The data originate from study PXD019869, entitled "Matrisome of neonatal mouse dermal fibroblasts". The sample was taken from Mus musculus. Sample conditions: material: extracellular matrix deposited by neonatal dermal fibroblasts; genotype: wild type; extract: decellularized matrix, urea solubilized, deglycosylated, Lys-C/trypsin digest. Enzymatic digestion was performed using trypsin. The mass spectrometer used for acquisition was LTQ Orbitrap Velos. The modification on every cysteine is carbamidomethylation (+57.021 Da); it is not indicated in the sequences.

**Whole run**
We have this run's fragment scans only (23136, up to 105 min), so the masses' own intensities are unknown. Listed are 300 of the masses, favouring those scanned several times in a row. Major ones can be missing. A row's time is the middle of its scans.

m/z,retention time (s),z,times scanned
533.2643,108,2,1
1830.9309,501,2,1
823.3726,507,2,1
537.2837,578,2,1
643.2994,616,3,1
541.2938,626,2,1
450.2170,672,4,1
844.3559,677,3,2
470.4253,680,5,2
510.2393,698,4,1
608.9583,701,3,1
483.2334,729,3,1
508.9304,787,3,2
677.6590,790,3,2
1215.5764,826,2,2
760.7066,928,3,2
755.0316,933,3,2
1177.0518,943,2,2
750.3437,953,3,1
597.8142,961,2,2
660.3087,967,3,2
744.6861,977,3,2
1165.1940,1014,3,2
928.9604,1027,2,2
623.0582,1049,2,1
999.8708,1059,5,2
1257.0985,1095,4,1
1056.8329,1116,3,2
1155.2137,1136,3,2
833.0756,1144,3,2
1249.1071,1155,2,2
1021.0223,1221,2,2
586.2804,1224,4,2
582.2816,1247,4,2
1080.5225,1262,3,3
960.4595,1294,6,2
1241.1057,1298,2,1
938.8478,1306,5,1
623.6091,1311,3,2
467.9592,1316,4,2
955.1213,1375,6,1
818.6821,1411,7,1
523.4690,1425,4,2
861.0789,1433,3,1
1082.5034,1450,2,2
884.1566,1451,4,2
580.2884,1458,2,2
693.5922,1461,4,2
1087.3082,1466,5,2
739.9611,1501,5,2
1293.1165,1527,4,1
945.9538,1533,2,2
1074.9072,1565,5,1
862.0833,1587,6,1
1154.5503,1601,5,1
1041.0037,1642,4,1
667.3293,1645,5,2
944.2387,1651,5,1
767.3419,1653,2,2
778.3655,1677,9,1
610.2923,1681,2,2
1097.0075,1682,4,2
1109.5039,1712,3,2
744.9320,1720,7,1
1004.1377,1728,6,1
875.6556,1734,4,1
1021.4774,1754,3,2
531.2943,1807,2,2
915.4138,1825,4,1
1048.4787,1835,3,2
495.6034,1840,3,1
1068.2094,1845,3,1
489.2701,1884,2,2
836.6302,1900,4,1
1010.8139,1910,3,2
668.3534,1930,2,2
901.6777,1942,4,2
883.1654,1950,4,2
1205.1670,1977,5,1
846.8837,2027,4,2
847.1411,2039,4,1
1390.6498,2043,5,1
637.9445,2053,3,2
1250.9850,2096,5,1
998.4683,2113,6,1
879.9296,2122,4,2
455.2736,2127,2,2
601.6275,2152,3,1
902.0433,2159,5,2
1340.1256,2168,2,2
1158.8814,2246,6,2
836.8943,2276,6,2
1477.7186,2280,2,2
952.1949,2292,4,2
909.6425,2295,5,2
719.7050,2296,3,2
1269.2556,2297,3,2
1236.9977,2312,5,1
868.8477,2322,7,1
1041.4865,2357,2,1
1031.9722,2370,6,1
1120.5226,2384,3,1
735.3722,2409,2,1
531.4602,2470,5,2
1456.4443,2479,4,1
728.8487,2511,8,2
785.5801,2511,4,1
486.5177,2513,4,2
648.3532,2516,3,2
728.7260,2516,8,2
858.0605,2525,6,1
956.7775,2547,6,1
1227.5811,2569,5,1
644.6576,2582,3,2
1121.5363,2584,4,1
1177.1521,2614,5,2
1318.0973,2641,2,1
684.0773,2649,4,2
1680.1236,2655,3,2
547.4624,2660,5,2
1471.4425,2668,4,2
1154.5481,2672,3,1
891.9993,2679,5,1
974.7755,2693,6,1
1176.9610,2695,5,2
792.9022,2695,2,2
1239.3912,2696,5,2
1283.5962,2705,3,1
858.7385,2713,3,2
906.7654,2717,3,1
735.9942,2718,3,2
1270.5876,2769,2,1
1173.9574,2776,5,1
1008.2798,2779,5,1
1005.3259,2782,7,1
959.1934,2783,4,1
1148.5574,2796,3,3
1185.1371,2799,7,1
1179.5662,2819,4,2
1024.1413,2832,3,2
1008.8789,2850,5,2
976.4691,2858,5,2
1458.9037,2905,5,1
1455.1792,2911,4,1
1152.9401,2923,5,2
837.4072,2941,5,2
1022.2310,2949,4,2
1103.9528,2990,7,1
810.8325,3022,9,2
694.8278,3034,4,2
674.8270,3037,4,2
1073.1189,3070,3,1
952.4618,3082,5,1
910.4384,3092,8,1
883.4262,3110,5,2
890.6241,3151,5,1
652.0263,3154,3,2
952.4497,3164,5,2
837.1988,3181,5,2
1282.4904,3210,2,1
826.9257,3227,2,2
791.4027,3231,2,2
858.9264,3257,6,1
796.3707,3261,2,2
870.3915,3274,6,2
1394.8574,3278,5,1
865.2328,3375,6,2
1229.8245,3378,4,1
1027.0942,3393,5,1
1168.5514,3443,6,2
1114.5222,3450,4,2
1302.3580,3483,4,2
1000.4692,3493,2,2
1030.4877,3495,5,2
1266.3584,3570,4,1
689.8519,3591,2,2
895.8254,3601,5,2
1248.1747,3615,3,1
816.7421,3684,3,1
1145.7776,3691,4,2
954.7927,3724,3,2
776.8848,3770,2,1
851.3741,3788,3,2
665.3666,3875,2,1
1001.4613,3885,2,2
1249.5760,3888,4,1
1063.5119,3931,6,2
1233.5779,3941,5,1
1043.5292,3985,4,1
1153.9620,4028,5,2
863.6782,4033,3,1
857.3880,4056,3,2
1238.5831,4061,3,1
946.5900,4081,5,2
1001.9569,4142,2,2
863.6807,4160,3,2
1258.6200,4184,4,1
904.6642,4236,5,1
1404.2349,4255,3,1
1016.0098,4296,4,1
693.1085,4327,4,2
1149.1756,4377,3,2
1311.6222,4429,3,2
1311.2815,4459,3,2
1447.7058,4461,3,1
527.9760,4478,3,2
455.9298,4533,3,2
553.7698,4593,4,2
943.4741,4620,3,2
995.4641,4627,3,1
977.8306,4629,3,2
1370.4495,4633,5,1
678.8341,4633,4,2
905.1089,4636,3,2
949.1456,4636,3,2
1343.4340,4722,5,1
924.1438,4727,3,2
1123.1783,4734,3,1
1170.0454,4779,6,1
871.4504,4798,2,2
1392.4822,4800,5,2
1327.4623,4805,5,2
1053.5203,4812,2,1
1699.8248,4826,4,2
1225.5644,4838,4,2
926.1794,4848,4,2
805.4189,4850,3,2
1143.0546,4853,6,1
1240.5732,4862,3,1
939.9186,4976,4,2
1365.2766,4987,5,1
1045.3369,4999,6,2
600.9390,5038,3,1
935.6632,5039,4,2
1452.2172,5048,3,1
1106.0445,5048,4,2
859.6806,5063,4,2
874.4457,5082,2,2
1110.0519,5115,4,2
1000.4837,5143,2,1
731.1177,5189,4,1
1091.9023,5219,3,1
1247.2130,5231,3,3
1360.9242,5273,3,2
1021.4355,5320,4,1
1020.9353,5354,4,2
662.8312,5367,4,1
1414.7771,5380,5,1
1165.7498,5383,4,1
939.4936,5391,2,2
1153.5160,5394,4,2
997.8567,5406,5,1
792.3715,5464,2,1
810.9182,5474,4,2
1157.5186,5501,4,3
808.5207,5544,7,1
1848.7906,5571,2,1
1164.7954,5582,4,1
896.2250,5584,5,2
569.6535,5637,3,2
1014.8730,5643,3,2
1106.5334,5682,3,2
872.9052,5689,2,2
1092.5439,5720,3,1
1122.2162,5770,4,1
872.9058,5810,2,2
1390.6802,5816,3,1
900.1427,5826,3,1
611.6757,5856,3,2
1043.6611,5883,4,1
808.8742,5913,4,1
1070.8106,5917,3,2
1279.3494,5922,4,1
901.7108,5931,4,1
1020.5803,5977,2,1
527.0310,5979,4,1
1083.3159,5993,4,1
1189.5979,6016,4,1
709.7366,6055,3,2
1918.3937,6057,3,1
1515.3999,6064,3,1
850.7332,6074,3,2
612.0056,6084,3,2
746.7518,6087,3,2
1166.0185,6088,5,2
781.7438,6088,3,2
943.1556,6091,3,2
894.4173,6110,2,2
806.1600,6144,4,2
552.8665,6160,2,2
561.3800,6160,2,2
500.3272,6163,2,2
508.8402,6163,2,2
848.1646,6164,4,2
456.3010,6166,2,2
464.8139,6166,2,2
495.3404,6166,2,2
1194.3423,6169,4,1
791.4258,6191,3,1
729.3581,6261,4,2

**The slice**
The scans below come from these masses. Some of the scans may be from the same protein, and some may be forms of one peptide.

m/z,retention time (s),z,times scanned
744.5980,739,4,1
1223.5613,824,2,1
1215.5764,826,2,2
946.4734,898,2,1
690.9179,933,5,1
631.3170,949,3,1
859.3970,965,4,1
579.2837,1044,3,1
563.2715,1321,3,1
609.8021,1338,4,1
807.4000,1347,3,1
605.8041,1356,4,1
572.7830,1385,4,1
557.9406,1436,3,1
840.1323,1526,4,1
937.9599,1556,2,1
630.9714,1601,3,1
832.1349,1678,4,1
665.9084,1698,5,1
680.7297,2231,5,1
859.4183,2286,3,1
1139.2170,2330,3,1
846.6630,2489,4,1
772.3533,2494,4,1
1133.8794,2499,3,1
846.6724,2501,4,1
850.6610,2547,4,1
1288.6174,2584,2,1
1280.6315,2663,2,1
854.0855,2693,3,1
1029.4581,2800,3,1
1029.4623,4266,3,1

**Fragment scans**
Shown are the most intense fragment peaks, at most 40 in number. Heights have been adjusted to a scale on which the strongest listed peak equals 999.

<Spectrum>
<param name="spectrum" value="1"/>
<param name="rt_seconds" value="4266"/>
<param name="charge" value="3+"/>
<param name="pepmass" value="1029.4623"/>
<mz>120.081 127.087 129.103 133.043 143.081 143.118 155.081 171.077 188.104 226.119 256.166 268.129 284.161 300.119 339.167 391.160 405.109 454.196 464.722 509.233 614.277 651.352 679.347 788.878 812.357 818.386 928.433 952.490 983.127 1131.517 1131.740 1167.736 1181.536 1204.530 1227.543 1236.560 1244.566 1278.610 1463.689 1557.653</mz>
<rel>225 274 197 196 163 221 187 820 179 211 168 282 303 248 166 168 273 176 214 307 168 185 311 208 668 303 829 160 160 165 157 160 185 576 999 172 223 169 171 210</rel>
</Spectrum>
Matches:
- GLP[Oxidation]GPP[Oxidation]GAP[Oxidation]GPQGFQGPP[Oxidation]GEP[Oxidation]GEP[Oxidation]GGSGPMGPR [35%]
From: Collagen alpha-1(I) chain (Col1a1, P11087), if the peptide is right
Fragment assignments: y10 at 928.43, y10²⁺ at 464.72, y13 at 1227.54, y13²⁺ at 614.28, y17²⁺ at 812.36, y25²⁺ at 1204.53, b3 at 284.16, b8 at 679.35, b14 at 1278.61, b16 at 1463.69, a2 at 143.12, a3 at 256.17, internal-GP-CO at 127.09, internal-P[Oxidation]G-CO at 143.08, internal-GP at 155.08, internal-P[Oxidation]G at 171.08, internal-PQ at 226.12, internal-P[Oxidation]GP at 268.13, internal-P[Oxidation]GE at 300.12, internal-PP[Oxidation]GA at 339.17, internal-P[Oxidation]GPP[Oxidation]GA at 509.23, imm. F at 120.08

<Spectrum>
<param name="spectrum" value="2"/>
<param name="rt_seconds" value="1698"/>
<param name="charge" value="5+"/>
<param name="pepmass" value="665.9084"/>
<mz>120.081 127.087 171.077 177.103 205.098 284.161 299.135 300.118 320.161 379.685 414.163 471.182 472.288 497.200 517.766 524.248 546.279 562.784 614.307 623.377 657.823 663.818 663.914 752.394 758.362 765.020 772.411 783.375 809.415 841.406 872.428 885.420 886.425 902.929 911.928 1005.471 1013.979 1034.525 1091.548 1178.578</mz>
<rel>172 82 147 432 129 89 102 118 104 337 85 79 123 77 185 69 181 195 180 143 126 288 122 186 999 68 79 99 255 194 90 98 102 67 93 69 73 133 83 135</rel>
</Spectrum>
Matches:
- GFSGLDGAKGDAGPAGPKGEP[Oxidation]GSP[Oxidation]GENGAP[Oxidation]GQMGPR [30%]
From: Collagen alpha-1(I) chain (Col1a1, P11087), if the peptide is right
Fragment assignments: y7 at 758.36, y7²⁺ at 379.69, y9 at 886.43, b2 at 205.10, b11 at 1005.47, b20²⁺ at 885.42, b23²⁺ at 1013.98, b10-H2O at 872.43, a2 at 177.10, internal-P[Oxidation]G at 171.08, internal-P[Oxidation]GQ at 299.14, internal-GEP[Oxidation] at 300.12, internal-P[Oxidation]GEN at 414.16, internal-P[Oxidation]GENG at 471.18, imm. F at 120.08

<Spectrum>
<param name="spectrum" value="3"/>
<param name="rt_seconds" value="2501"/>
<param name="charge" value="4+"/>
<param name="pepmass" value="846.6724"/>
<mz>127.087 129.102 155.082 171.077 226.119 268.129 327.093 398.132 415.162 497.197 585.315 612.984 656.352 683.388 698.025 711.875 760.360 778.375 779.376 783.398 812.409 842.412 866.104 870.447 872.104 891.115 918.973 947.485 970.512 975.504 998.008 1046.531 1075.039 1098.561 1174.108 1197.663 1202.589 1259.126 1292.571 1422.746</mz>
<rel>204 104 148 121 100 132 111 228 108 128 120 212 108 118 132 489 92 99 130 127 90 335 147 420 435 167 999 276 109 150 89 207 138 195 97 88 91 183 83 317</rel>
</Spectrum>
Matches:
- GNDGAVGAAGPP[Oxidation]GPTGPTGPP[Oxidation]GFPGAVGAKGEAGPQGAR [35%]
From: Collagen alpha-1(I) chain (Col1a1, P11087), if the peptide is right
Fragment assignments: y6 at 585.32, y7 at 656.35, y9 at 842.41, y10 at 970.51, y12 at 1098.56, y16 at 1422.75, y16²⁺ at 711.88, y19²⁺ at 870.45, y20²⁺ at 918.97, y20³⁺ at 612.98, y21²⁺ at 947.49, y22²⁺ at 998.01, y23²⁺ at 1046.53, y23³⁺ at 698.03, y24²⁺ at 1075.04, y26²⁺ at 1174.11, y27²⁺ at 1202.59, y28²⁺ at 1259.13, y29³⁺ at 872.10, y30³⁺ at 891.12, b5 at 415.16, b16 at 1292.57, b4-NH3 at 327.09, b5-NH3 at 398.13, b6-NH3 at 497.20, internal-GP-CO at 127.09, internal-GP at 155.08, internal-P[Oxidation]G at 171.08, internal-PQ at 226.12, internal-GPP[Oxidation] at 268.13

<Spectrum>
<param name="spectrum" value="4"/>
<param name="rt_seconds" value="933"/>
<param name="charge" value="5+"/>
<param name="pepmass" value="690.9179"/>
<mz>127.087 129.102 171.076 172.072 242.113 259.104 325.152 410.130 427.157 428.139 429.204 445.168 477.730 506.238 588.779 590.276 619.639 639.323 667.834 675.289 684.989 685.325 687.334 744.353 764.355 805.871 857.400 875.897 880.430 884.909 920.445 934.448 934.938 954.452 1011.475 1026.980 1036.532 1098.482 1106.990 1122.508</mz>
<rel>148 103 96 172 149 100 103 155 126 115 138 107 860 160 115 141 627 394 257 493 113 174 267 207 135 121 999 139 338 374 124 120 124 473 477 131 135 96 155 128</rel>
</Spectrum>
Matches:
- GNSGEP[Oxidation]GAP[Oxidation]GNKGDTGAKGEP[Oxidation]GATGVQGPP[Oxidation]GPAGEEGK [30%]
From: Collagen alpha-1(I) chain (Col1a1, P11087), if the peptide is right
Fragment assignments: y6 at 590.28, y7 at 687.33, y8 at 744.35, y9 at 857.40, y9²⁺ at 429.20, y10 at 954.45, y10²⁺ at 477.73, y11 at 1011.48, y11²⁺ at 506.24, b2 at 172.07, b3 at 259.10, b5 at 445.17, b12 at 1098.48, b25²⁺ at 1106.99, y1-H2O at 129.10, y12-NH3 at 1122.51, b5-H2O at 427.16, b5-NH3 at 428.14, internal-P[Oxidation]G at 171.08, internal-P[Oxidation]GA at 242.11, internal-GPP[Oxidation]G at 325.15

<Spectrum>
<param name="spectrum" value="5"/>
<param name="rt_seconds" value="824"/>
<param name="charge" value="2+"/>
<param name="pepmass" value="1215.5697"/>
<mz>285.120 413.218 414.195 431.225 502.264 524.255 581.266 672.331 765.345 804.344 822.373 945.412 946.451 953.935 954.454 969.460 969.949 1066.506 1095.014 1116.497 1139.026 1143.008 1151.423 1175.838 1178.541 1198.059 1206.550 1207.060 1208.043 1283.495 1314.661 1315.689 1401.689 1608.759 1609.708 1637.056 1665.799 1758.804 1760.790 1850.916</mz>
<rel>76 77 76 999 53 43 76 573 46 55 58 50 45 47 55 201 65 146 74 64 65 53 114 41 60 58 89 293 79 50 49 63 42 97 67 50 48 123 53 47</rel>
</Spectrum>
Matches:
- GPSGPQGPSGPP[Oxidation]GPKGNSGEP[Oxidation]GAP[Oxidation]GNK [35%]
From: Collagen alpha-1(I) chain (Col1a1, P11087), if the peptide is right
Fragment assignments: y4 at 431.23, y5 at 502.26, y7 at 672.33, y10 at 945.41, y12 at 1116.50, y17 at 1608.76, y18 at 1665.80, y21²⁺ at 953.94, y23²⁺ at 1066.51, y24²⁺ at 1095.01, b6 at 524.26, b7 at 581.27, b9 at 765.35, b10 at 822.37, b15 at 1314.66, b20 at 1758.80, y4-NH3 at 414.20, y26-NH3²⁺ at 1178.54, parent-H2O²⁺ at 1206.55, parent-NH3²⁺ at 1207.06, internal-P[Oxidation]GN at 285.12

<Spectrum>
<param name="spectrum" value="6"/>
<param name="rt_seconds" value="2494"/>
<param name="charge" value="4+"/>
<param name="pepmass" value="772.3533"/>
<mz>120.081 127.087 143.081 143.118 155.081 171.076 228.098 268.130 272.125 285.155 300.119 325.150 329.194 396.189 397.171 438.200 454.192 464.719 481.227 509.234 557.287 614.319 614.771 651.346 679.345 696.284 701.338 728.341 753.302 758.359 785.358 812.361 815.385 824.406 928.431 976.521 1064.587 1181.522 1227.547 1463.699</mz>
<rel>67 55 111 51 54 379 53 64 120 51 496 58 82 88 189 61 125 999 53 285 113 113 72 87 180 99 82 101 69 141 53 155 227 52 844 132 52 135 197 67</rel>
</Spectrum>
Matches:
- GLP[Oxidation]GPP[Oxidation]GAP[Oxidation]GPQGFQGPP[Oxidation]GEP[Oxidation]GEP[Oxidation]GGSGPMGPR [35%]
From: Collagen alpha-1(I) chain (Col1a1, P11087), if the peptide is right
Fragment assignments: y3 at 329.19, y5 at 557.29, y6 at 614.32, y7 at 701.34, y8 at 758.36, y9 at 815.39, y10 at 928.43, y10²⁺ at 464.72, y13 at 1227.55, y17²⁺ at 812.36, b8 at 679.35, b16 at 1463.70, a2 at 143.12, a8 at 651.35, internal-GP-CO at 127.09, internal-P[Oxidation]G-CO at 143.08, internal-GP at 155.08, internal-P[Oxidation]G at 171.08, internal-P[Oxidation]GG at 228.10, internal-P[Oxidation]GP at 268.13, internal-P[Oxidation]GE at 300.12, internal-GPP[Oxidation]G at 325.15, internal-P[Oxidation]GPQ at 396.19, internal-PP[Oxidation]GE at 397.17, internal-P[Oxidation]GPP[Oxidation]G at 438.20, internal-P[Oxidation]GPP[Oxidation]GA at 509.23, imm. F at 120.08

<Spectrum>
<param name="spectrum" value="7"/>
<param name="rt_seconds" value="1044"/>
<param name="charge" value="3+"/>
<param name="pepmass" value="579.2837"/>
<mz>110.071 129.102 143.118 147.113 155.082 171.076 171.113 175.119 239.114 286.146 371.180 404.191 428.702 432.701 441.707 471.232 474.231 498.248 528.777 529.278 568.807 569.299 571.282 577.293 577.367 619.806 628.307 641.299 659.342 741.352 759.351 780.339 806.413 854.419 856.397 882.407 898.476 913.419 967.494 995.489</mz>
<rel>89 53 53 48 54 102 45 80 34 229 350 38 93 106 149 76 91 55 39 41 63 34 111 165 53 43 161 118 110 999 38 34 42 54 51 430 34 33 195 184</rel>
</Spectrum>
Matches:
- GARGEP[Oxidation]GPSGLP[Oxidation]GPP[Oxidation]GER [40%]
From: Collagen alpha-1(I) chain (Col1a1, P11087), if the peptide is right
Fragment assignments: y1 at 175.12, y4 at 474.23, y5 at 571.28, y5²⁺ at 286.15, y6 at 628.31, y7 at 741.35, y7²⁺ at 371.18, b5 at 471.23, b7 at 641.30, b10 at 882.41, b10²⁺ at 441.71, b11 at 995.49, b11²⁺ at 498.25, b9-H2O²⁺ at 404.19, b10-H2O²⁺ at 432.70, a11 at 967.49, internal-GL-CO at 143.12, internal-GP at 155.08, internal-P[Oxidation]G at 171.08, internal-GL at 171.11

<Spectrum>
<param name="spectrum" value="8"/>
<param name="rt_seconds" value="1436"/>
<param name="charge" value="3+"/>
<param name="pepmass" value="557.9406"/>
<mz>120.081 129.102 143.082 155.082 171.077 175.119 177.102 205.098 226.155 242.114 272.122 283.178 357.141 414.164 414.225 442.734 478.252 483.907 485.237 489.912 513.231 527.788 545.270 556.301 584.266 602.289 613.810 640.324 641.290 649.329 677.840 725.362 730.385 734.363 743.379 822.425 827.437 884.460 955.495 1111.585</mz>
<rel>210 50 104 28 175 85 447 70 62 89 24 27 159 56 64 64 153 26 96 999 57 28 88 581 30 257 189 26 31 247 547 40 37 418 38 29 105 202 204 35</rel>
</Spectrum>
Matches:
- GFP[Oxidation]GADGVAGPKGPSGER [90%]
From: Collagen alpha-1(I) chain (Col1a1, P11087)
Fragment assignments: y1 at 175.12, y5 at 545.27, y6 at 602.29, y7 at 730.39, y8 at 827.44, y8²⁺ at 414.23, y9 at 884.46, y9²⁺ at 442.73, y10 at 955.50, y10²⁺ at 478.25, y11²⁺ at 527.79, y12 at 1111.59, y12²⁺ at 556.30, y13²⁺ at 613.81, y14²⁺ at 649.33, y15²⁺ at 677.84, y16²⁺ at 734.36, y16³⁺ at 489.91, b2 at 205.10, y14-H2O²⁺ at 640.32, y16-H2O²⁺ at 725.36, a2 at 177.10, internal-P[Oxidation]G-CO at 143.08, internal-GP at 155.08, internal-P[Oxidation]G at 171.08, internal-PK at 226.16, internal-P[Oxidation]GA at 242.11, internal-DGV at 272.12, internal-GPK at 283.18, internal-P[Oxidation]GAD at 357.14, internal-P[Oxidation]GADG at 414.16, internal-P[Oxidation]GADGV at 513.23, imm. F at 120.08

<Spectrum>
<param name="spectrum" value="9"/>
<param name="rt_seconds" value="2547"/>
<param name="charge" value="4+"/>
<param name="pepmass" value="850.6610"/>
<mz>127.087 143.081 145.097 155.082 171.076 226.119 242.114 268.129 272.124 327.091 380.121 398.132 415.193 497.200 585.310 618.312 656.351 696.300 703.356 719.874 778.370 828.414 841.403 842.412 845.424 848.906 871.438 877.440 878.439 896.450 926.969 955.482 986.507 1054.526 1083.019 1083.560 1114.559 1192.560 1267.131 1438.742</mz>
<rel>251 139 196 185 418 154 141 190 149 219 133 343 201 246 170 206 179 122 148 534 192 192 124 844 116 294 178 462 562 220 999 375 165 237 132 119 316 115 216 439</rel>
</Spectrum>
Matches: unassigned

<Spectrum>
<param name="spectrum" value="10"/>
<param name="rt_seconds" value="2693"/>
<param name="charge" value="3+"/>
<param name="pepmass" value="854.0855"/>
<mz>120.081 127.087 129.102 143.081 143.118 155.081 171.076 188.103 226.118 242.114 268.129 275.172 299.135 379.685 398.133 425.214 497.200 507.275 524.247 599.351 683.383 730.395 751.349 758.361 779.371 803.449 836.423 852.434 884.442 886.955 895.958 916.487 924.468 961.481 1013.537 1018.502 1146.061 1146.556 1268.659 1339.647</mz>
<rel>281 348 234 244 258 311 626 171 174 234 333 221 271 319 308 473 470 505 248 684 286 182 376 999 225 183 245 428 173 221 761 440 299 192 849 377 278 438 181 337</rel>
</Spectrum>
Matches:
- GNDGAVGAAGPP[Oxidation]GPTGPTGPP[Oxidation]GFPGAVGAK [35%]
From: Collagen alpha-1(I) chain (Col1a1, P11087), if the peptide is right
Fragment assignments: y3 at 275.17, y7 at 599.35, y9 at 803.45, y10 at 916.49, y11 at 1013.54, y11²⁺ at 507.28, y14 at 1268.66, y20²⁺ at 895.96, y21²⁺ at 924.47, y1-H2O at 129.10, y20-H2O²⁺ at 886.96, b5-NH3 at 398.13, b6-NH3 at 497.20, internal-AGP at 226.12, internal-GPP[Oxidation] at 268.13, imm. F at 120.08

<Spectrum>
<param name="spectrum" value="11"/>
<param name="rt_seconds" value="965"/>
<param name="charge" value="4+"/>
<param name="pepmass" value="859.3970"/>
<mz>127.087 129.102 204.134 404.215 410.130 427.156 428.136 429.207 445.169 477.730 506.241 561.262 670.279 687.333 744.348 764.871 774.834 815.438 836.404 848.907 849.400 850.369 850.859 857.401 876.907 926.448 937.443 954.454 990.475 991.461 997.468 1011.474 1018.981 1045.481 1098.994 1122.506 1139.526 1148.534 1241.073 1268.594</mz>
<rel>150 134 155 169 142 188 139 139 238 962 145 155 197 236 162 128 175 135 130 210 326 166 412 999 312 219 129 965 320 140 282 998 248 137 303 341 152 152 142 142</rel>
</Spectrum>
Matches: unidentified

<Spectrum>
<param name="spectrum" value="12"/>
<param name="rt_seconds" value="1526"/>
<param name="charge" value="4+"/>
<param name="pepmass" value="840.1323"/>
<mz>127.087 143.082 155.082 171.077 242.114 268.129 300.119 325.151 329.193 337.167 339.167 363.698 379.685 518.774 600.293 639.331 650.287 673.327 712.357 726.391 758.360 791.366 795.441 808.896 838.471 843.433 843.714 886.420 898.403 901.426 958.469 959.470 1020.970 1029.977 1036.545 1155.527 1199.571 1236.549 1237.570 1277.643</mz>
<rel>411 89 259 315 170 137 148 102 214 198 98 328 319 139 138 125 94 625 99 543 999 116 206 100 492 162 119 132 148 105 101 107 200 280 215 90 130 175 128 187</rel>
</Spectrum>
Matches:
- GFSGLDGAKGDAGP[Oxidation]AGP[Oxidation]KGEP[Oxidation]GSP[Oxidation]GENGAP[Oxidation]GQMGPR [35%]
From: Collagen alpha-1(I) chain (Col1a1, P11087), if the peptide is right
Fragment assignments: y3 at 329.19, y7 at 758.36, y7²⁺ at 379.69, y9 at 886.42, y13²⁺ at 650.29, y21²⁺ at 1020.97, b20²⁺ at 901.43, b23²⁺ at 1029.98, b27²⁺ at 1236.55, b28³⁺ at 843.71, internal-AGP[Oxidation] at 242.11, internal-GEP[Oxidation] at 300.12

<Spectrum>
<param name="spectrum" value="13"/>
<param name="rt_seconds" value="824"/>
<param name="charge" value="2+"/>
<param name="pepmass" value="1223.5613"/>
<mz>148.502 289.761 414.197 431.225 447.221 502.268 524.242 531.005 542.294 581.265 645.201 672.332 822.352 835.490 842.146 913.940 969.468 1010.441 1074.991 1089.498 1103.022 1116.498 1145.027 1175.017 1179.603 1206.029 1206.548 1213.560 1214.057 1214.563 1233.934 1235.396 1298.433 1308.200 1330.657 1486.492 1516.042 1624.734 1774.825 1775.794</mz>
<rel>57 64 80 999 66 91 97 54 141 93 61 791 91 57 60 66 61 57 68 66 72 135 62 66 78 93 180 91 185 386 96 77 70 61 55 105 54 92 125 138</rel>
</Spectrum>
Matches:
- GPSGPQGPSGPP[Oxidation]GP[Oxidation]KGNSGEP[Oxidation]GAP[Oxidation]GNK [30%]
- GPSGPQGPSGP[Oxidation]P[Oxidation]GPKGNSGEP[Oxidation]GAP[Oxidation]GNK [5%]
From: Collagen alpha-1(I) chain (Col1a1, P11087), if the peptide is right
Fragment assignments, taking the likeliest candidate: y4 at 431.23, y5 at 502.27, y7 at 672.33, y12 at 1116.50, y17 at 1624.73, y24²⁺ at 1103.02, b6 at 524.24, b7 at 581.27, b13 at 1089.50, b15 at 1330.66, b20 at 1774.83, y4-NH3 at 414.20, parent-H2O²⁺ at 1214.56

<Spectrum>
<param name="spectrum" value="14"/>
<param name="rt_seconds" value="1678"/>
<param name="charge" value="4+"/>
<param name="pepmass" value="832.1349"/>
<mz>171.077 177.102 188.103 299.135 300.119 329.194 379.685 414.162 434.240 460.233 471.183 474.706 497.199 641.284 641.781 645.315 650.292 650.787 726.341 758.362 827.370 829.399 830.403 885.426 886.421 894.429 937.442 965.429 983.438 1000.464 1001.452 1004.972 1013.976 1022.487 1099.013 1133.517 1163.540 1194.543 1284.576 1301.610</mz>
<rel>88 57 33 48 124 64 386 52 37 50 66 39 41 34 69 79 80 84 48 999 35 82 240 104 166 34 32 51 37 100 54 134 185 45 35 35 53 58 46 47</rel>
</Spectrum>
Matches:
- GFSGLDGAKGDAGPAGPKGEP[Oxidation]GSP[Oxidation]GENGAP[Oxidation]GQMGPR [40%]
From: Collagen alpha-1(I) chain (Col1a1, P11087), if the peptide is right
Fragment assignments: y3 at 329.19, y4 at 460.23, y6 at 645.32, y7 at 758.36, y7²⁺ at 379.69, y8 at 829.40, y9 at 886.42, y10 at 1000.46, y13²⁺ at 650.29, b13 at 1133.52, b15 at 1301.61, b20²⁺ at 885.43, b23²⁺ at 1013.98, b25²⁺ at 1099.01, b26²⁺ at 1163.54, b29²⁺ at 1284.58, y10-NH3 at 983.44, y13-H2O²⁺ at 641.28, y13-NH3²⁺ at 641.78, b23-H2O²⁺ at 1004.97, a2 at 177.10, internal-P[Oxidation]G at 171.08, internal-P[Oxidation]GQ at 299.14, internal-GEP[Oxidation] at 300.12, internal-P[Oxidation]GEN at 414.16, internal-P[Oxidation]GENG at 471.18

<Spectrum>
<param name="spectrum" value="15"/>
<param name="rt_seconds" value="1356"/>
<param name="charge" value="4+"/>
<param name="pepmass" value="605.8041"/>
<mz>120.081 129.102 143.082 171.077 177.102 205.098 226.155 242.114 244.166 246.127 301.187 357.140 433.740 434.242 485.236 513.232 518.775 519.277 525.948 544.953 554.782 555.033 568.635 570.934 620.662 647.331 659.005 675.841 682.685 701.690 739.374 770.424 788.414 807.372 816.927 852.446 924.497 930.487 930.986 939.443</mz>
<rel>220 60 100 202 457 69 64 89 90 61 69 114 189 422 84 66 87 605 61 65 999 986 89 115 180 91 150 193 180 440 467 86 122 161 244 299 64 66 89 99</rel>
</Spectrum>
Against scan 8, this peptide measures about 748.39 Da heavier. Recurring here: scan 8's b2. Shifted by that mass, divided by the ion's charge: scan 8's y8²⁺ to 788.41 (y17²⁺ here), y9²⁺ to 816.93 (y18²⁺ here), y10²⁺ to 852.45 (y19²⁺ here), y12²⁺ to 930.49 (y21²⁺ here), y16³⁺ to 739.37 (y25³⁺ here).
Matches:
- GFP[Oxidation]GADGVAGPKGPSGERGAP[Oxidation]GPAGPK [60%]
From: Collagen alpha-1(I) chain (Col1a1, P11087), if the peptide is right
Fragment assignments: y2 at 244.17, y3 at 301.19, y14²⁺ at 647.33, y15²⁺ at 675.84, y17²⁺ at 788.41, y17³⁺ at 525.95, y18²⁺ at 816.93, y18³⁺ at 544.95, y19²⁺ at 852.45, y19³⁺ at 568.64, y21²⁺ at 930.49, y21³⁺ at 620.66, y22³⁺ at 659.01, y23³⁺ at 682.69, y24³⁺ at 701.69, y25³⁺ at 739.37, y25⁴⁺ at 554.78, b2 at 205.10, y1-H2O at 129.10, y2-H2O at 226.16, b21-NH3²⁺ at 939.44, a2 at 177.10, internal-P[Oxidation]G-CO at 143.08, internal-P[Oxidation]G at 171.08, internal-P[Oxidation]GA at 242.11, internal-P[Oxidation]GAD at 357.14, internal-P[Oxidation]GADGV at 513.23, imm. F at 120.08, y25⁴⁺ isotope at 555.03, y21²⁺ isotope at 930.99

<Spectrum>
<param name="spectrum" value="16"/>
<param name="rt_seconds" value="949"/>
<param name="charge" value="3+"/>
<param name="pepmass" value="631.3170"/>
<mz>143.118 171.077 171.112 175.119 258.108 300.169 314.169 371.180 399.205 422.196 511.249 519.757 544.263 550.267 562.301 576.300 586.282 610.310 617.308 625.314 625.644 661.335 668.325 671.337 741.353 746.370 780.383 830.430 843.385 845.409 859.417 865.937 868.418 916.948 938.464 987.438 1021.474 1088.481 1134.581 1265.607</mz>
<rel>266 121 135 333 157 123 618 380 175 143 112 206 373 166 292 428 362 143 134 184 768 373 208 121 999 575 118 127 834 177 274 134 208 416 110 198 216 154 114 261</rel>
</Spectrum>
Matches:
- RGARGEP[Oxidation]GPSGLP[Oxidation]GPP[Oxidation]GER [35%]
From: Collagen alpha-1(I) chain (Col1a1, P11087), if the peptide is right
Fragment assignments: y1 at 175.12, y7 at 741.35, y7²⁺ at 371.18, y13 at 1265.61, y18²⁺ at 868.42, b6²⁺ at 314.17, b8²⁺ at 399.21, b11²⁺ at 519.76, b12²⁺ at 576.30, b14²⁺ at 661.34, b18²⁺ at 859.42, b6-NH3 at 610.31, b11-NH3 at 1021.47, b11-NH3²⁺ at 511.25, parent-H2O³⁺ at 625.31, parent-NH3³⁺ at 625.64, internal-GL-CO at 143.12, internal-P[Oxidation]G at 171.08, internal-GL at 171.11

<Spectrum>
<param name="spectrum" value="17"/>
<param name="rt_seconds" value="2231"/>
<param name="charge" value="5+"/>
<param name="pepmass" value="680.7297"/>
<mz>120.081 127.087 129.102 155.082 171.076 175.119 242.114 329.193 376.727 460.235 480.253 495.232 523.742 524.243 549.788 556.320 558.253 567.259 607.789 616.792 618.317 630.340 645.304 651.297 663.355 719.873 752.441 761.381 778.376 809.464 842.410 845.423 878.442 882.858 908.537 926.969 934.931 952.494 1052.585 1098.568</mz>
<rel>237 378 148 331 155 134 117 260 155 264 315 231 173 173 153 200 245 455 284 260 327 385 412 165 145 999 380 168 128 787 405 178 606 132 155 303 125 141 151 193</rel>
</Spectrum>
Matches:
- GNDGAVGAAGPP[Oxidation]GPTGPTGPP[Oxidation]GFP[Oxidation]GAVGAKGEAGPQGAR [30%]
From: Collagen alpha-1(I) chain (Col1a1, P11087), if the peptide is right
Fragment assignments: y1 at 175.12, y9 at 842.41, y12 at 1098.57, y12²⁺ at 549.79, y15²⁺ at 663.36, y16²⁺ at 719.87, y16³⁺ at 480.25, y19²⁺ at 878.44, y20²⁺ at 926.97, y20³⁺ at 618.32, y10-H2O at 952.49, internal-P[Oxidation]GA at 242.11, imm. F at 120.08

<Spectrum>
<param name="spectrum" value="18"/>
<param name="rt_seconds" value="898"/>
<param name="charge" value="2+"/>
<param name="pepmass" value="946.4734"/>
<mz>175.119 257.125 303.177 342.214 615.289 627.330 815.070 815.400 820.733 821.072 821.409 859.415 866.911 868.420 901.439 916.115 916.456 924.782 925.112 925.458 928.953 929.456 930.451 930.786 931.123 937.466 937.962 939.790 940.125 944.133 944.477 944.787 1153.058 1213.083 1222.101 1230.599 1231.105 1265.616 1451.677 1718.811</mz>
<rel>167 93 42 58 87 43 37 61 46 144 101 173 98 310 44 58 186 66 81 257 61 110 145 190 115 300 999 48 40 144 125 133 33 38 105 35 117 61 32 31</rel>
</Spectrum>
Matches:
- RGARGEP[Oxidation]GPSGLP[Oxidation]GPP[Oxidation]GER [25%]
From: Collagen alpha-1(I) chain (Col1a1, P11087), if the peptide is right
Fragment assignments: y1 at 175.12, y13 at 1265.62, y15 at 1451.68, y18²⁺ at 868.42, b6 at 627.33, b18²⁺ at 859.42, y18-NH3 at 1718.81, parent-H2O²⁺ at 937.47, parent-NH3²⁺ at 937.96

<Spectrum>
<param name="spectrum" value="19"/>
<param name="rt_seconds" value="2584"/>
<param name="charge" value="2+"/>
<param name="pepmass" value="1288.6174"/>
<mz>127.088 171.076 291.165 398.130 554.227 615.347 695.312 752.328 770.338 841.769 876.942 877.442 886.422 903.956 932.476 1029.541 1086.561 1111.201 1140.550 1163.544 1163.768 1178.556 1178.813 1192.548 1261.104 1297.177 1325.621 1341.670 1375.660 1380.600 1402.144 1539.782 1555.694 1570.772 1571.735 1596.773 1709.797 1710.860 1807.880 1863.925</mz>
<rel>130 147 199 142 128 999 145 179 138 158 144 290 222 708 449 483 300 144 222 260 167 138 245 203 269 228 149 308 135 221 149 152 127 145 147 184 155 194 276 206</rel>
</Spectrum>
Matches:
- GNDGAVGAAGPP[Oxidation]GPTGPTGPP[Oxidation]GFP[Oxidation]GAVGAK [35%]
From: Collagen alpha-1(I) chain (Col1a1, P11087), if the peptide is right
Fragment assignments: y7 at 615.35, y10 at 932.48, y11 at 1029.54, y12 at 1086.56, y15 at 1341.67, y17 at 1539.78, y20²⁺ at 903.96, y21 at 1863.93, b10 at 770.34, b5-NH3 at 398.13, b7-NH3 at 554.23, b9-H2O at 695.31, b10-H2O at 752.33, internal-P[Oxidation]G at 171.08

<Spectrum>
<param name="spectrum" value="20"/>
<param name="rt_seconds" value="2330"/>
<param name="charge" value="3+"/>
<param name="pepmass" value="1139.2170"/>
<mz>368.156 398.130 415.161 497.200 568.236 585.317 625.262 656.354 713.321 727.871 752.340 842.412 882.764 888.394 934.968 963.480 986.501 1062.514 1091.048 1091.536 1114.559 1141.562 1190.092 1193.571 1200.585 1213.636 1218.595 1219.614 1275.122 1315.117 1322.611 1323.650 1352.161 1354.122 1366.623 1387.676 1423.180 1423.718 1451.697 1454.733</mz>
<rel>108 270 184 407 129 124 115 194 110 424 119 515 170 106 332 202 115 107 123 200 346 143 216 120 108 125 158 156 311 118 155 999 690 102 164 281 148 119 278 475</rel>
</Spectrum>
Matches: no reliable match

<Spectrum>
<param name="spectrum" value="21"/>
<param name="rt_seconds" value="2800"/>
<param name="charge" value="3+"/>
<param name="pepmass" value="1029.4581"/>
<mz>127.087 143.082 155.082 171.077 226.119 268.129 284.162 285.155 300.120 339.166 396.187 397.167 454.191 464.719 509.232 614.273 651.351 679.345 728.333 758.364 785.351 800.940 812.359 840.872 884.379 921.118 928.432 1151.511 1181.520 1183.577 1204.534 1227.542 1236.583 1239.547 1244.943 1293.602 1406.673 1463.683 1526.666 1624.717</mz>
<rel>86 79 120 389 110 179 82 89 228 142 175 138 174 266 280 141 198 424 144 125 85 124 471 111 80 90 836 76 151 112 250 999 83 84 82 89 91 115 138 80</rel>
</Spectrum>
Matches:
- GLP[Oxidation]GPP[Oxidation]GAP[Oxidation]GPQGFQGPP[Oxidation]GEP[Oxidation]GEP[Oxidation]GGSGPMGPR [30%]
From: Collagen alpha-1(I) chain (Col1a1, P11087), if the peptide is right
Fragment assignments: y8 at 758.36, y10 at 928.43, y10²⁺ at 464.72, y13 at 1227.54, y13²⁺ at 614.27, y16 at 1526.67, y17²⁺ at 812.36, y18²⁺ at 840.87, y25²⁺ at 1204.53, b3 at 284.16, b8 at 679.35, b15 at 1406.67, b16 at 1463.68, a8 at 651.35, internal-GP-CO at 127.09, internal-P[Oxidation]G-CO at 143.08, internal-GP at 155.08, internal-P[Oxidation]G at 171.08, internal-PQ at 226.12, internal-P[Oxidation]GP at 268.13, internal-P[Oxidation]GE at 300.12, internal-PP[Oxidation]GA at 339.17, internal-P[Oxidation]GPQ at 396.19

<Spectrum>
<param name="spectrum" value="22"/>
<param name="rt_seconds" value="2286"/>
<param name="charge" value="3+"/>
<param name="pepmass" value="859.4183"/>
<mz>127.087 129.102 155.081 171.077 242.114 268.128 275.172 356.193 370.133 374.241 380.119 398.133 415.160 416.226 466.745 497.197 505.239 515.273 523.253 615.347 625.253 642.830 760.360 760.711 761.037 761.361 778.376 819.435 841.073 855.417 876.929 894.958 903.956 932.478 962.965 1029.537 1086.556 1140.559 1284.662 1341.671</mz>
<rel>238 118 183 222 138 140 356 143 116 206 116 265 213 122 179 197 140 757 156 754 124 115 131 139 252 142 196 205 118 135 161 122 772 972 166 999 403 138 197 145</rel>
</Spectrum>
Matches:
- GNDGAVGAAGPP[Oxidation]GPTGPTGPP[Oxidation]GFP[Oxidation]GAVGAK [35%]
From: Collagen alpha-1(I) chain (Col1a1, P11087), if the peptide is right
Fragment assignments: y3 at 275.17, y4 at 374.24, y7 at 615.35, y9 at 819.44, y10 at 932.48, y10²⁺ at 466.75, y11 at 1029.54, y11²⁺ at 515.27, y12 at 1086.56, y14 at 1284.66, y14²⁺ at 642.83, y15 at 1341.67, y19²⁺ at 855.42, y20²⁺ at 903.96, b5 at 415.16, y1-H2O at 129.10, y20-H2O²⁺ at 894.96, b5-NH3 at 398.13, b6-NH3 at 497.20, b8-NH3 at 625.25, internal-GP-CO at 127.09, internal-GP at 155.08, internal-P[Oxidation]G at 171.08, internal-P[Oxidation]GA at 242.11, internal-GPP[Oxidation] at 268.13, internal-PP[Oxidation]GPTG at 523.25

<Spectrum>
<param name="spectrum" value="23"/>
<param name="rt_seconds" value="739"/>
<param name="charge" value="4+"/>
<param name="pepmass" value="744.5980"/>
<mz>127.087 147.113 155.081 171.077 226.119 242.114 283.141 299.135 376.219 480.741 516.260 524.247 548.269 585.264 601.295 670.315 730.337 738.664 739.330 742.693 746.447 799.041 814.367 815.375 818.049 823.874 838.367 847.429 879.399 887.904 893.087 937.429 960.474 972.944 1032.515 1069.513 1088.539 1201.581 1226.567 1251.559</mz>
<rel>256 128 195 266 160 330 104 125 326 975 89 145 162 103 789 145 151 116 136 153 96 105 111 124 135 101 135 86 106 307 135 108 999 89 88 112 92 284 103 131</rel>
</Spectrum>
Matches:
- GPSGPQGP[Oxidation]SGPP[Oxidation]GPKGNSGEP[Oxidation]GAP[Oxidation]GNKGDTGAK [30%]
From: Collagen alpha-1(I) chain (Col1a1, P11087), if the peptide is right
Fragment assignments: y1 at 147.11, y4 at 376.22, y6 at 548.27, y9 at 847.43, y10 at 960.47, y10²⁺ at 480.74, y11²⁺ at 516.26, y12 at 1088.54, y13 at 1201.58, y13²⁺ at 601.30, y23²⁺ at 1069.51, y26³⁺ at 799.04, y27²⁺ at 1226.57, y27³⁺ at 818.05, y29³⁺ at 893.09, b2 at 155.08, b3 at 242.11, b4 at 299.14, b6 at 524.25, b10 at 838.37, b20²⁺ at 887.90, b22²⁺ at 972.94, b20-NH3²⁺ at 879.40, a2 at 127.09, internal-GP[Oxidation] at 171.08, internal-PQ at 226.12, internal-GPQ at 283.14, internal-P[Oxidation]GNKGD at 585.26

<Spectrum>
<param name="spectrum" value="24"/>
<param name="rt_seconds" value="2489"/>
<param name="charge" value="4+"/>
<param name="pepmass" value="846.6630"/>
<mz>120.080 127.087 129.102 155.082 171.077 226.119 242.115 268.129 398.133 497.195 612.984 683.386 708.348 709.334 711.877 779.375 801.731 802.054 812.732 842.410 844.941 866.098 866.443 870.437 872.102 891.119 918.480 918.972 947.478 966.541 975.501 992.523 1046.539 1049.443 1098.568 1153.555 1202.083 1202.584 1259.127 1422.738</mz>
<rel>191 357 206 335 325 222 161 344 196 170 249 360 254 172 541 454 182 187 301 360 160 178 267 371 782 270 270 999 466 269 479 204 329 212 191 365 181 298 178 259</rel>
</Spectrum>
Matches:
- GNDGAVGAAGPP[Oxidation]GPTGPTGPP[Oxidation]GFPGAVGAKGEAGPQGAR [35%]
From: Collagen alpha-1(I) chain (Col1a1, P11087), if the peptide is right
Fragment assignments: y9 at 842.41, y12 at 1098.57, y16 at 1422.74, y16²⁺ at 711.88, y19²⁺ at 870.44, y20²⁺ at 918.97, y20³⁺ at 612.98, y21²⁺ at 947.48, y23²⁺ at 1046.54, y27²⁺ at 1202.58, y28²⁺ at 1259.13, y29³⁺ at 872.10, y30³⁺ at 891.12, b5-NH3 at 398.13, b6-NH3 at 497.20, internal-GP-CO at 127.09, internal-GP at 155.08, internal-P[Oxidation]G at 171.08, internal-PQ at 226.12, internal-GPP[Oxidation] at 268.13, imm. F at 120.08

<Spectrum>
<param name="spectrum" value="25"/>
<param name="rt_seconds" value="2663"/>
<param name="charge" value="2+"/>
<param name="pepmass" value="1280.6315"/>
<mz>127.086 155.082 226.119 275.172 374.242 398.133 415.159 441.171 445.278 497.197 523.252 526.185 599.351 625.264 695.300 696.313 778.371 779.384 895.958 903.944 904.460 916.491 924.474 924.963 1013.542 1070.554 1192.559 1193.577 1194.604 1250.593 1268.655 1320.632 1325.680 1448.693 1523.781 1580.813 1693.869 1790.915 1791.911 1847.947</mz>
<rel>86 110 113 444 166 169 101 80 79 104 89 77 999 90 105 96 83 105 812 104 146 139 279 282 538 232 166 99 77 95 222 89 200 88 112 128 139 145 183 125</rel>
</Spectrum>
Matches:
- GNDGAVGAAGPP[Oxidation]GPTGPTGPP[Oxidation]GFPGAVGAK [75%]
From: Collagen alpha-1(I) chain (Col1a1, P11087), if the peptide is right
Fragment assignments: y3 at 275.17, y4 at 374.24, y5 at 445.28, y7 at 599.35, y10 at 916.49, y11 at 1013.54, y12 at 1070.55, y14 at 1268.66, y15 at 1325.68, y17 at 1523.78, y18 at 1580.81, y19 at 1693.87, y20 at 1790.92, y20²⁺ at 895.96, y21 at 1847.95, y21²⁺ at 924.47, b5 at 415.16, b5-NH3 at 398.13, b6-NH3 at 497.20, b8-NH3 at 625.26, b9-H2O at 695.30, internal-GP-CO at 127.09, internal-GP at 155.08, internal-AGP at 226.12, internal-PP[Oxidation]GPTG at 523.25, y20 isotope at 1791.91

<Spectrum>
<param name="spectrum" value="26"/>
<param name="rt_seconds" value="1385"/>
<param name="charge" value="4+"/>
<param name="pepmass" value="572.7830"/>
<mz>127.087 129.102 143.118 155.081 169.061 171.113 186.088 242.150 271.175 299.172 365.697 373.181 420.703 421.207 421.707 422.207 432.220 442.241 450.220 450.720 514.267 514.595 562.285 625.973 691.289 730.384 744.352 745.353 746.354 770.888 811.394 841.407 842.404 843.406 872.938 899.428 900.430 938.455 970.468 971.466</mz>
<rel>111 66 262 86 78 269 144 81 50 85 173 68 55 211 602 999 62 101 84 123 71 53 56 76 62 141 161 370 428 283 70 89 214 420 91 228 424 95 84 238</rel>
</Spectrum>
Matches:
- GQAGVMGFP[Oxidation]GPKGTAGEP[Oxidation]GKAGER [35%]
From: Collagen alpha-1(I) chain (Col1a1, P11087), if the peptide is right
Fragment assignments: y4 at 432.22, y7 at 730.38, y7²⁺ at 365.70, y16²⁺ at 770.89, y16³⁺ at 514.27, y18²⁺ at 872.94, y19²⁺ at 938.46, y19³⁺ at 625.97, b2 at 186.09, y8-NH3 at 842.40, y8-NH3²⁺ at 421.71, y9-NH3 at 899.43, y9-NH3²⁺ at 450.22, y10-NH3 at 970.47, b2-NH3 at 169.06, internal-P[Oxidation]GK at 299.17

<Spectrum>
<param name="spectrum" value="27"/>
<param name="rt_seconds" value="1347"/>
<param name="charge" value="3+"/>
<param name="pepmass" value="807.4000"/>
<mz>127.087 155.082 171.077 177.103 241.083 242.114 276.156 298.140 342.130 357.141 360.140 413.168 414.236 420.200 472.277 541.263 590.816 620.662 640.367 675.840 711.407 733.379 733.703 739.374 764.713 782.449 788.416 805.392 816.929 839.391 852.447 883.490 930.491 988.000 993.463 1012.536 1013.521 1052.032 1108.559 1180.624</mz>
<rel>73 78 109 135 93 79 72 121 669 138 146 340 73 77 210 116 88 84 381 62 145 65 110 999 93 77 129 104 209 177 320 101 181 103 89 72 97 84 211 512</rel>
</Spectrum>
Matches:
- GFP[Oxidation]GADGVAGPKGPSGERGAP[Oxidation]GPAGPK [30%]
From: Collagen alpha-1(I) chain (Col1a1, P11087), if the peptide is right
Fragment assignments: y15²⁺ at 675.84, y17²⁺ at 788.42, y18²⁺ at 816.93, y19²⁺ at 852.45, y21²⁺ at 930.49, y22²⁺ at 988.00, y24²⁺ at 1052.03, y25²⁺ at 1108.56, y25³⁺ at 739.37, a2 at 177.10, internal-P[Oxidation]GA at 242.11, internal-P[Oxidation]GAD at 357.14

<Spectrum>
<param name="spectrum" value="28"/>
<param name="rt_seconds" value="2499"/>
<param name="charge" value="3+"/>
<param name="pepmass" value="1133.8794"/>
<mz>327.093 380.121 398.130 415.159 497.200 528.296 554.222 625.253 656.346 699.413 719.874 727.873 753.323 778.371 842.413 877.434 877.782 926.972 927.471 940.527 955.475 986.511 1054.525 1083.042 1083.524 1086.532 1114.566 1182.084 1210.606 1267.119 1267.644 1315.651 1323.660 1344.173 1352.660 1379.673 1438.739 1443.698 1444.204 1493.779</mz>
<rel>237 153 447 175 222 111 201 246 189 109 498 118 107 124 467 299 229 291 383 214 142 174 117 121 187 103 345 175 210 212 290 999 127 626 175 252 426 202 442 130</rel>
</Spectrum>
Matches: no peptide assigned

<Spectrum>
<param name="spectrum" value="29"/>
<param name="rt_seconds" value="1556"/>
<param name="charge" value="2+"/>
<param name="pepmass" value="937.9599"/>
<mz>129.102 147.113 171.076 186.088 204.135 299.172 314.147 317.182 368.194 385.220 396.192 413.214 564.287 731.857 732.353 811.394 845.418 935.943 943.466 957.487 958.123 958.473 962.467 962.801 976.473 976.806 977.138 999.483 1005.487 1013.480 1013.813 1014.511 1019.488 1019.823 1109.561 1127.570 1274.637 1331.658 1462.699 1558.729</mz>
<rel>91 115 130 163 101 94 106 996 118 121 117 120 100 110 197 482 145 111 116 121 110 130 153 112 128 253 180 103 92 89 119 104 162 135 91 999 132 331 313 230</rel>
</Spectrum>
Matches:
- GQAGVMGFP[Oxidation]GPKGTAGEP[Oxidation]GK [75%]
From: Collagen alpha-1(I) chain (Col1a1, P11087), if the peptide is right
Fragment assignments: y1 at 147.11, y2 at 204.14, y3 at 317.18, y8 at 732.35, y12 at 1127.57, y12²⁺ at 564.29, y13 at 1274.64, y14 at 1331.66, y15 at 1462.70, y15²⁺ at 731.86, y18²⁺ at 845.42, b2 at 186.09, b4 at 314.15, b5 at 413.21, b17 at 1558.73, y1-H2O at 129.10, y3-H2O at 299.17, y12-H2O at 1109.56, b5-NH3 at 396.19, a5 at 385.22, internal-P[Oxidation]G at 171.08

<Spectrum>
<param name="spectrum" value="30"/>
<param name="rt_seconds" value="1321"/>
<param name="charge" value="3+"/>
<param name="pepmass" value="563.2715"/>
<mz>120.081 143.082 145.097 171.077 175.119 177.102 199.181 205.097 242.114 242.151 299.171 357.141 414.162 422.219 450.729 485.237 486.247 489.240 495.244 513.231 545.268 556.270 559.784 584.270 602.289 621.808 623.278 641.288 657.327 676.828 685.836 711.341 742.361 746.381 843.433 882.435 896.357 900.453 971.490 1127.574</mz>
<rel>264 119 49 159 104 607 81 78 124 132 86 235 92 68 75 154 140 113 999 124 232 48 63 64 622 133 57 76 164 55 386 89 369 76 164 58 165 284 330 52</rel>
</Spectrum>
Relative to scan 8, this peptide measures about 15.99 Da heavier. The peaks in common include scan 8's b2, y1, y5 and y6. Moved by the same mass, divided by the ion's charge: scan 8's y8 to 843.43, y8²⁺ to 422.22, y9 to 900.45, y9²⁺ to 450.73, y10 to 971.49.
Matches:
- GFP[Oxidation]GADGVAGP[Oxidation]KGPSGER [75%]
From: Collagen alpha-1(I) chain (Col1a1, P11087), if the peptide is right
Fragment assignments: y1 at 175.12, y5 at 545.27, y6 at 602.29, y8 at 843.43, y8²⁺ at 422.22, y9 at 900.45, y9²⁺ at 450.73, y10 at 971.49, y10²⁺ at 486.25, y12 at 1127.57, y13²⁺ at 621.81, y14²⁺ at 657.33, y15²⁺ at 685.84, y16²⁺ at 742.36, y16³⁺ at 495.24, b2 at 205.10, y9-H2O at 882.44, y15-H2O²⁺ at 676.83, a2 at 177.10, internal-P[Oxidation]G-CO at 143.08, internal-P[Oxidation]G at 171.08, internal-P[Oxidation]GA at 242.11, internal-P[Oxidation]K at 242.15, internal-GP[Oxidation]K at 299.17, internal-P[Oxidation]GAD at 357.14, internal-P[Oxidation]GADG at 414.16, internal-P[Oxidation]GADGV at 513.23, imm. F at 120.08

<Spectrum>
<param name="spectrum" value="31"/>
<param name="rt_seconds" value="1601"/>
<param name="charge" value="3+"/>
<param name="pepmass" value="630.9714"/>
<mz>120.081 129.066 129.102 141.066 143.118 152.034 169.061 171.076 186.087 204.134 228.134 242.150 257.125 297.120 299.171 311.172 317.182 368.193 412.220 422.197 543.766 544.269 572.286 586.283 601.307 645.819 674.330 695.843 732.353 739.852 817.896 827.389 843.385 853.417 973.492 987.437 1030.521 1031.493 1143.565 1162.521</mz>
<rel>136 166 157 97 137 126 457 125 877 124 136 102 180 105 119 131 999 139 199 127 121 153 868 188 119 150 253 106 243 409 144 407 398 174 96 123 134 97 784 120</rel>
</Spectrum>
Matches:
- GQAGVMGFP[Oxidation]GP[Oxidation]KGTAGEP[Oxidation]GK [75%]
From: Collagen alpha-1(I) chain (Col1a1, P11087), if the peptide is right
Fragment assignments: y2 at 204.13, y3 at 317.18, y8 at 732.35, y10 at 973.49, y11 at 1030.52, y12 at 1143.57, y12²⁺ at 572.29, y13²⁺ at 645.82, y14²⁺ at 674.33, y15²⁺ at 739.85, y17²⁺ at 817.90, y18²⁺ at 853.42, b2 at 186.09, b3 at 257.13, y1-H2O at 129.10, y3-H2O at 299.17, b2-NH3 at 169.06, b4-NH3 at 297.12, b9-H2O at 843.39, internal-AG at 129.07, internal-P[Oxidation]G at 171.08, internal-AGV at 228.13, internal-P[Oxidation]K at 242.15, internal-P[Oxidation]GP[Oxidation]K at 412.22, imm. F at 120.08

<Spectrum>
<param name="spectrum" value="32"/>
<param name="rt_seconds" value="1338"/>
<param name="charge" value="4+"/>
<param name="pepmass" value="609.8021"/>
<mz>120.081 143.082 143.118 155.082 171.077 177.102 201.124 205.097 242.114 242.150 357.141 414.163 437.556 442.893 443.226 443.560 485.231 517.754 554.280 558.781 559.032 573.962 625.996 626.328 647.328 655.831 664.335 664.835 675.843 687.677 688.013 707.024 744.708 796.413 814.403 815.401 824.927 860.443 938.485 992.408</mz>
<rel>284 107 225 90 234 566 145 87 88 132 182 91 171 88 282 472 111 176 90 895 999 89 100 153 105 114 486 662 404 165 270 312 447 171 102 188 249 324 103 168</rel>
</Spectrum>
Matches: no confident match

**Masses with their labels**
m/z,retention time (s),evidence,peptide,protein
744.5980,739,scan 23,GPSGPQGP[Oxidation]SGPP[Oxidation]GPKGNSGEP[Oxidation]GAP[Oxidation]GNKGDTGAK (only a guess),"Col1a1, if the peptide is right"
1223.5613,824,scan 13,GPSGPQGPSGPP[Oxidation]GP[Oxidation]KGNSGEP[Oxidation]GAP[Oxidation]GNK (only a guess),"Col1a1, if the peptide is right"
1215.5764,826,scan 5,GPSGPQGPSGPP[Oxidation]GPKGNSGEP[Oxidation]GAP[Oxidation]GNK (only a guess),"Col1a1, if the peptide is right"
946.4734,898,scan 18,RGARGEP[Oxidation]GPSGLP[Oxidation]GPP[Oxidation]GER (only a guess),"Col1a1, if the peptide is right"
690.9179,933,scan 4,GNSGEP[Oxidation]GAP[Oxidation]GNKGDTGAKGEP[Oxidation]GATGVQGPP[Oxidation]GPAGEEGK (only a guess),"Col1a1, if the peptide is right"
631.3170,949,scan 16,RGARGEP[Oxidation]GPSGLP[Oxidation]GPP[Oxidation]GER (only a guess),"Col1a1, if the peptide is right"
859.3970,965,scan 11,unassigned,-
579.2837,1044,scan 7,GARGEP[Oxidation]GPSGLP[Oxidation]GPP[Oxidation]GER (only a guess),"Col1a1, if the peptide is right"
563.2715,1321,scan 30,GFP[Oxidation]GADGVAGP[Oxidation]KGPSGER (uncertain),"Col1a1, if the peptide is right"
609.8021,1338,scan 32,unassigned,-
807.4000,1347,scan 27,GFP[Oxidation]GADGVAGPKGPSGERGAP[Oxidation]GPAGPK (only a guess),"Col1a1, if the peptide is right"
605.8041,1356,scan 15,GFP[Oxidation]GADGVAGPKGPSGERGAP[Oxidation]GPAGPK (uncertain),"Col1a1, if the peptide is right"
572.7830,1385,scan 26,GQAGVMGFP[Oxidation]GPKGTAGEP[Oxidation]GKAGER (only a guess),"Col1a1, if the peptide is right"
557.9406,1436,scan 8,GFP[Oxidation]GADGVAGPKGPSGER,Col1a1
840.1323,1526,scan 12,GFSGLDGAKGDAGP[Oxidation]AGP[Oxidation]KGEP[Oxidation]GSP[Oxidation]GENGAP[Oxidation]GQMGPR (only a guess),"Col1a1, if the peptide is right"
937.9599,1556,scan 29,GQAGVMGFP[Oxidation]GPKGTAGEP[Oxidation]GK (uncertain),"Col1a1, if the peptide is right"
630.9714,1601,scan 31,GQAGVMGFP[Oxidation]GP[Oxidation]KGTAGEP[Oxidation]GK (uncertain),"Col1a1, if the peptide is right"
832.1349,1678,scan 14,GFSGLDGAKGDAGPAGPKGEP[Oxidation]GSP[Oxidation]GENGAP[Oxidation]GQMGPR (only a guess),"Col1a1, if the peptide is right"
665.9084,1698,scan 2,GFSGLDGAKGDAGPAGPKGEP[Oxidation]GSP[Oxidation]GENGAP[Oxidation]GQMGPR (only a guess),"Col1a1, if the peptide is right"
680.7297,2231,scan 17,GNDGAVGAAGPP[Oxidation]GPTGPTGPP[Oxidation]GFP[Oxidation]GAVGAKGEAGPQGAR (only a guess),"Col1a1, if the peptide is right"
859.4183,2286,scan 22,GNDGAVGAAGPP[Oxidation]GPTGPTGPP[Oxidation]GFP[Oxidation]GAVGAK (only a guess),"Col1a1, if the peptide is right"
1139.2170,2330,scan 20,unassigned,-
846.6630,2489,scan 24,GNDGAVGAAGPP[Oxidation]GPTGPTGPP[Oxidation]GFPGAVGAKGEAGPQGAR (only a guess),"Col1a1, if the peptide is right"
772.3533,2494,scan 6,GLP[Oxidation]GPP[Oxidation]GAP[Oxidation]GPQGFQGPP[Oxidation]GEP[Oxidation]GEP[Oxidation]GGSGPMGPR (only a guess),"Col1a1, if the peptide is right"
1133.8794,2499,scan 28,unassigned,-
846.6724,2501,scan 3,GNDGAVGAAGPP[Oxidation]GPTGPTGPP[Oxidation]GFPGAVGAKGEAGPQGAR (only a guess),"Col1a1, if the peptide is right"
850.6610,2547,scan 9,unassigned,-
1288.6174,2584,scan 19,GNDGAVGAAGPP[Oxidation]GPTGPTGPP[Oxidation]GFP[Oxidation]GAVGAK (only a guess),"Col1a1, if the peptide is right"
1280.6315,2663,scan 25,GNDGAVGAAGPP[Oxidation]GPTGPTGPP[Oxidation]GFPGAVGAK (uncertain),"Col1a1, if the peptide is right"
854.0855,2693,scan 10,GNDGAVGAAGPP[Oxidation]GPTGPTGPP[Oxidation]GFPGAVGAK (only a guess),"Col1a1, if the peptide is right"
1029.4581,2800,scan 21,GLP[Oxidation]GPP[Oxidation]GAP[Oxidation]GPQGFQGPP[Oxidation]GEP[Oxidation]GEP[Oxidation]GGSGPMGPR (only a guess),"Col1a1, if the peptide is right"
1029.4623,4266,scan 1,GLP[Oxidation]GPP[Oxidation]GAP[Oxidation]GPQGFQGPP[Oxidation]GEP[Oxidation]GEP[Oxidation]GGSGPMGPR (only a guess),"Col1a1, if the peptide is right"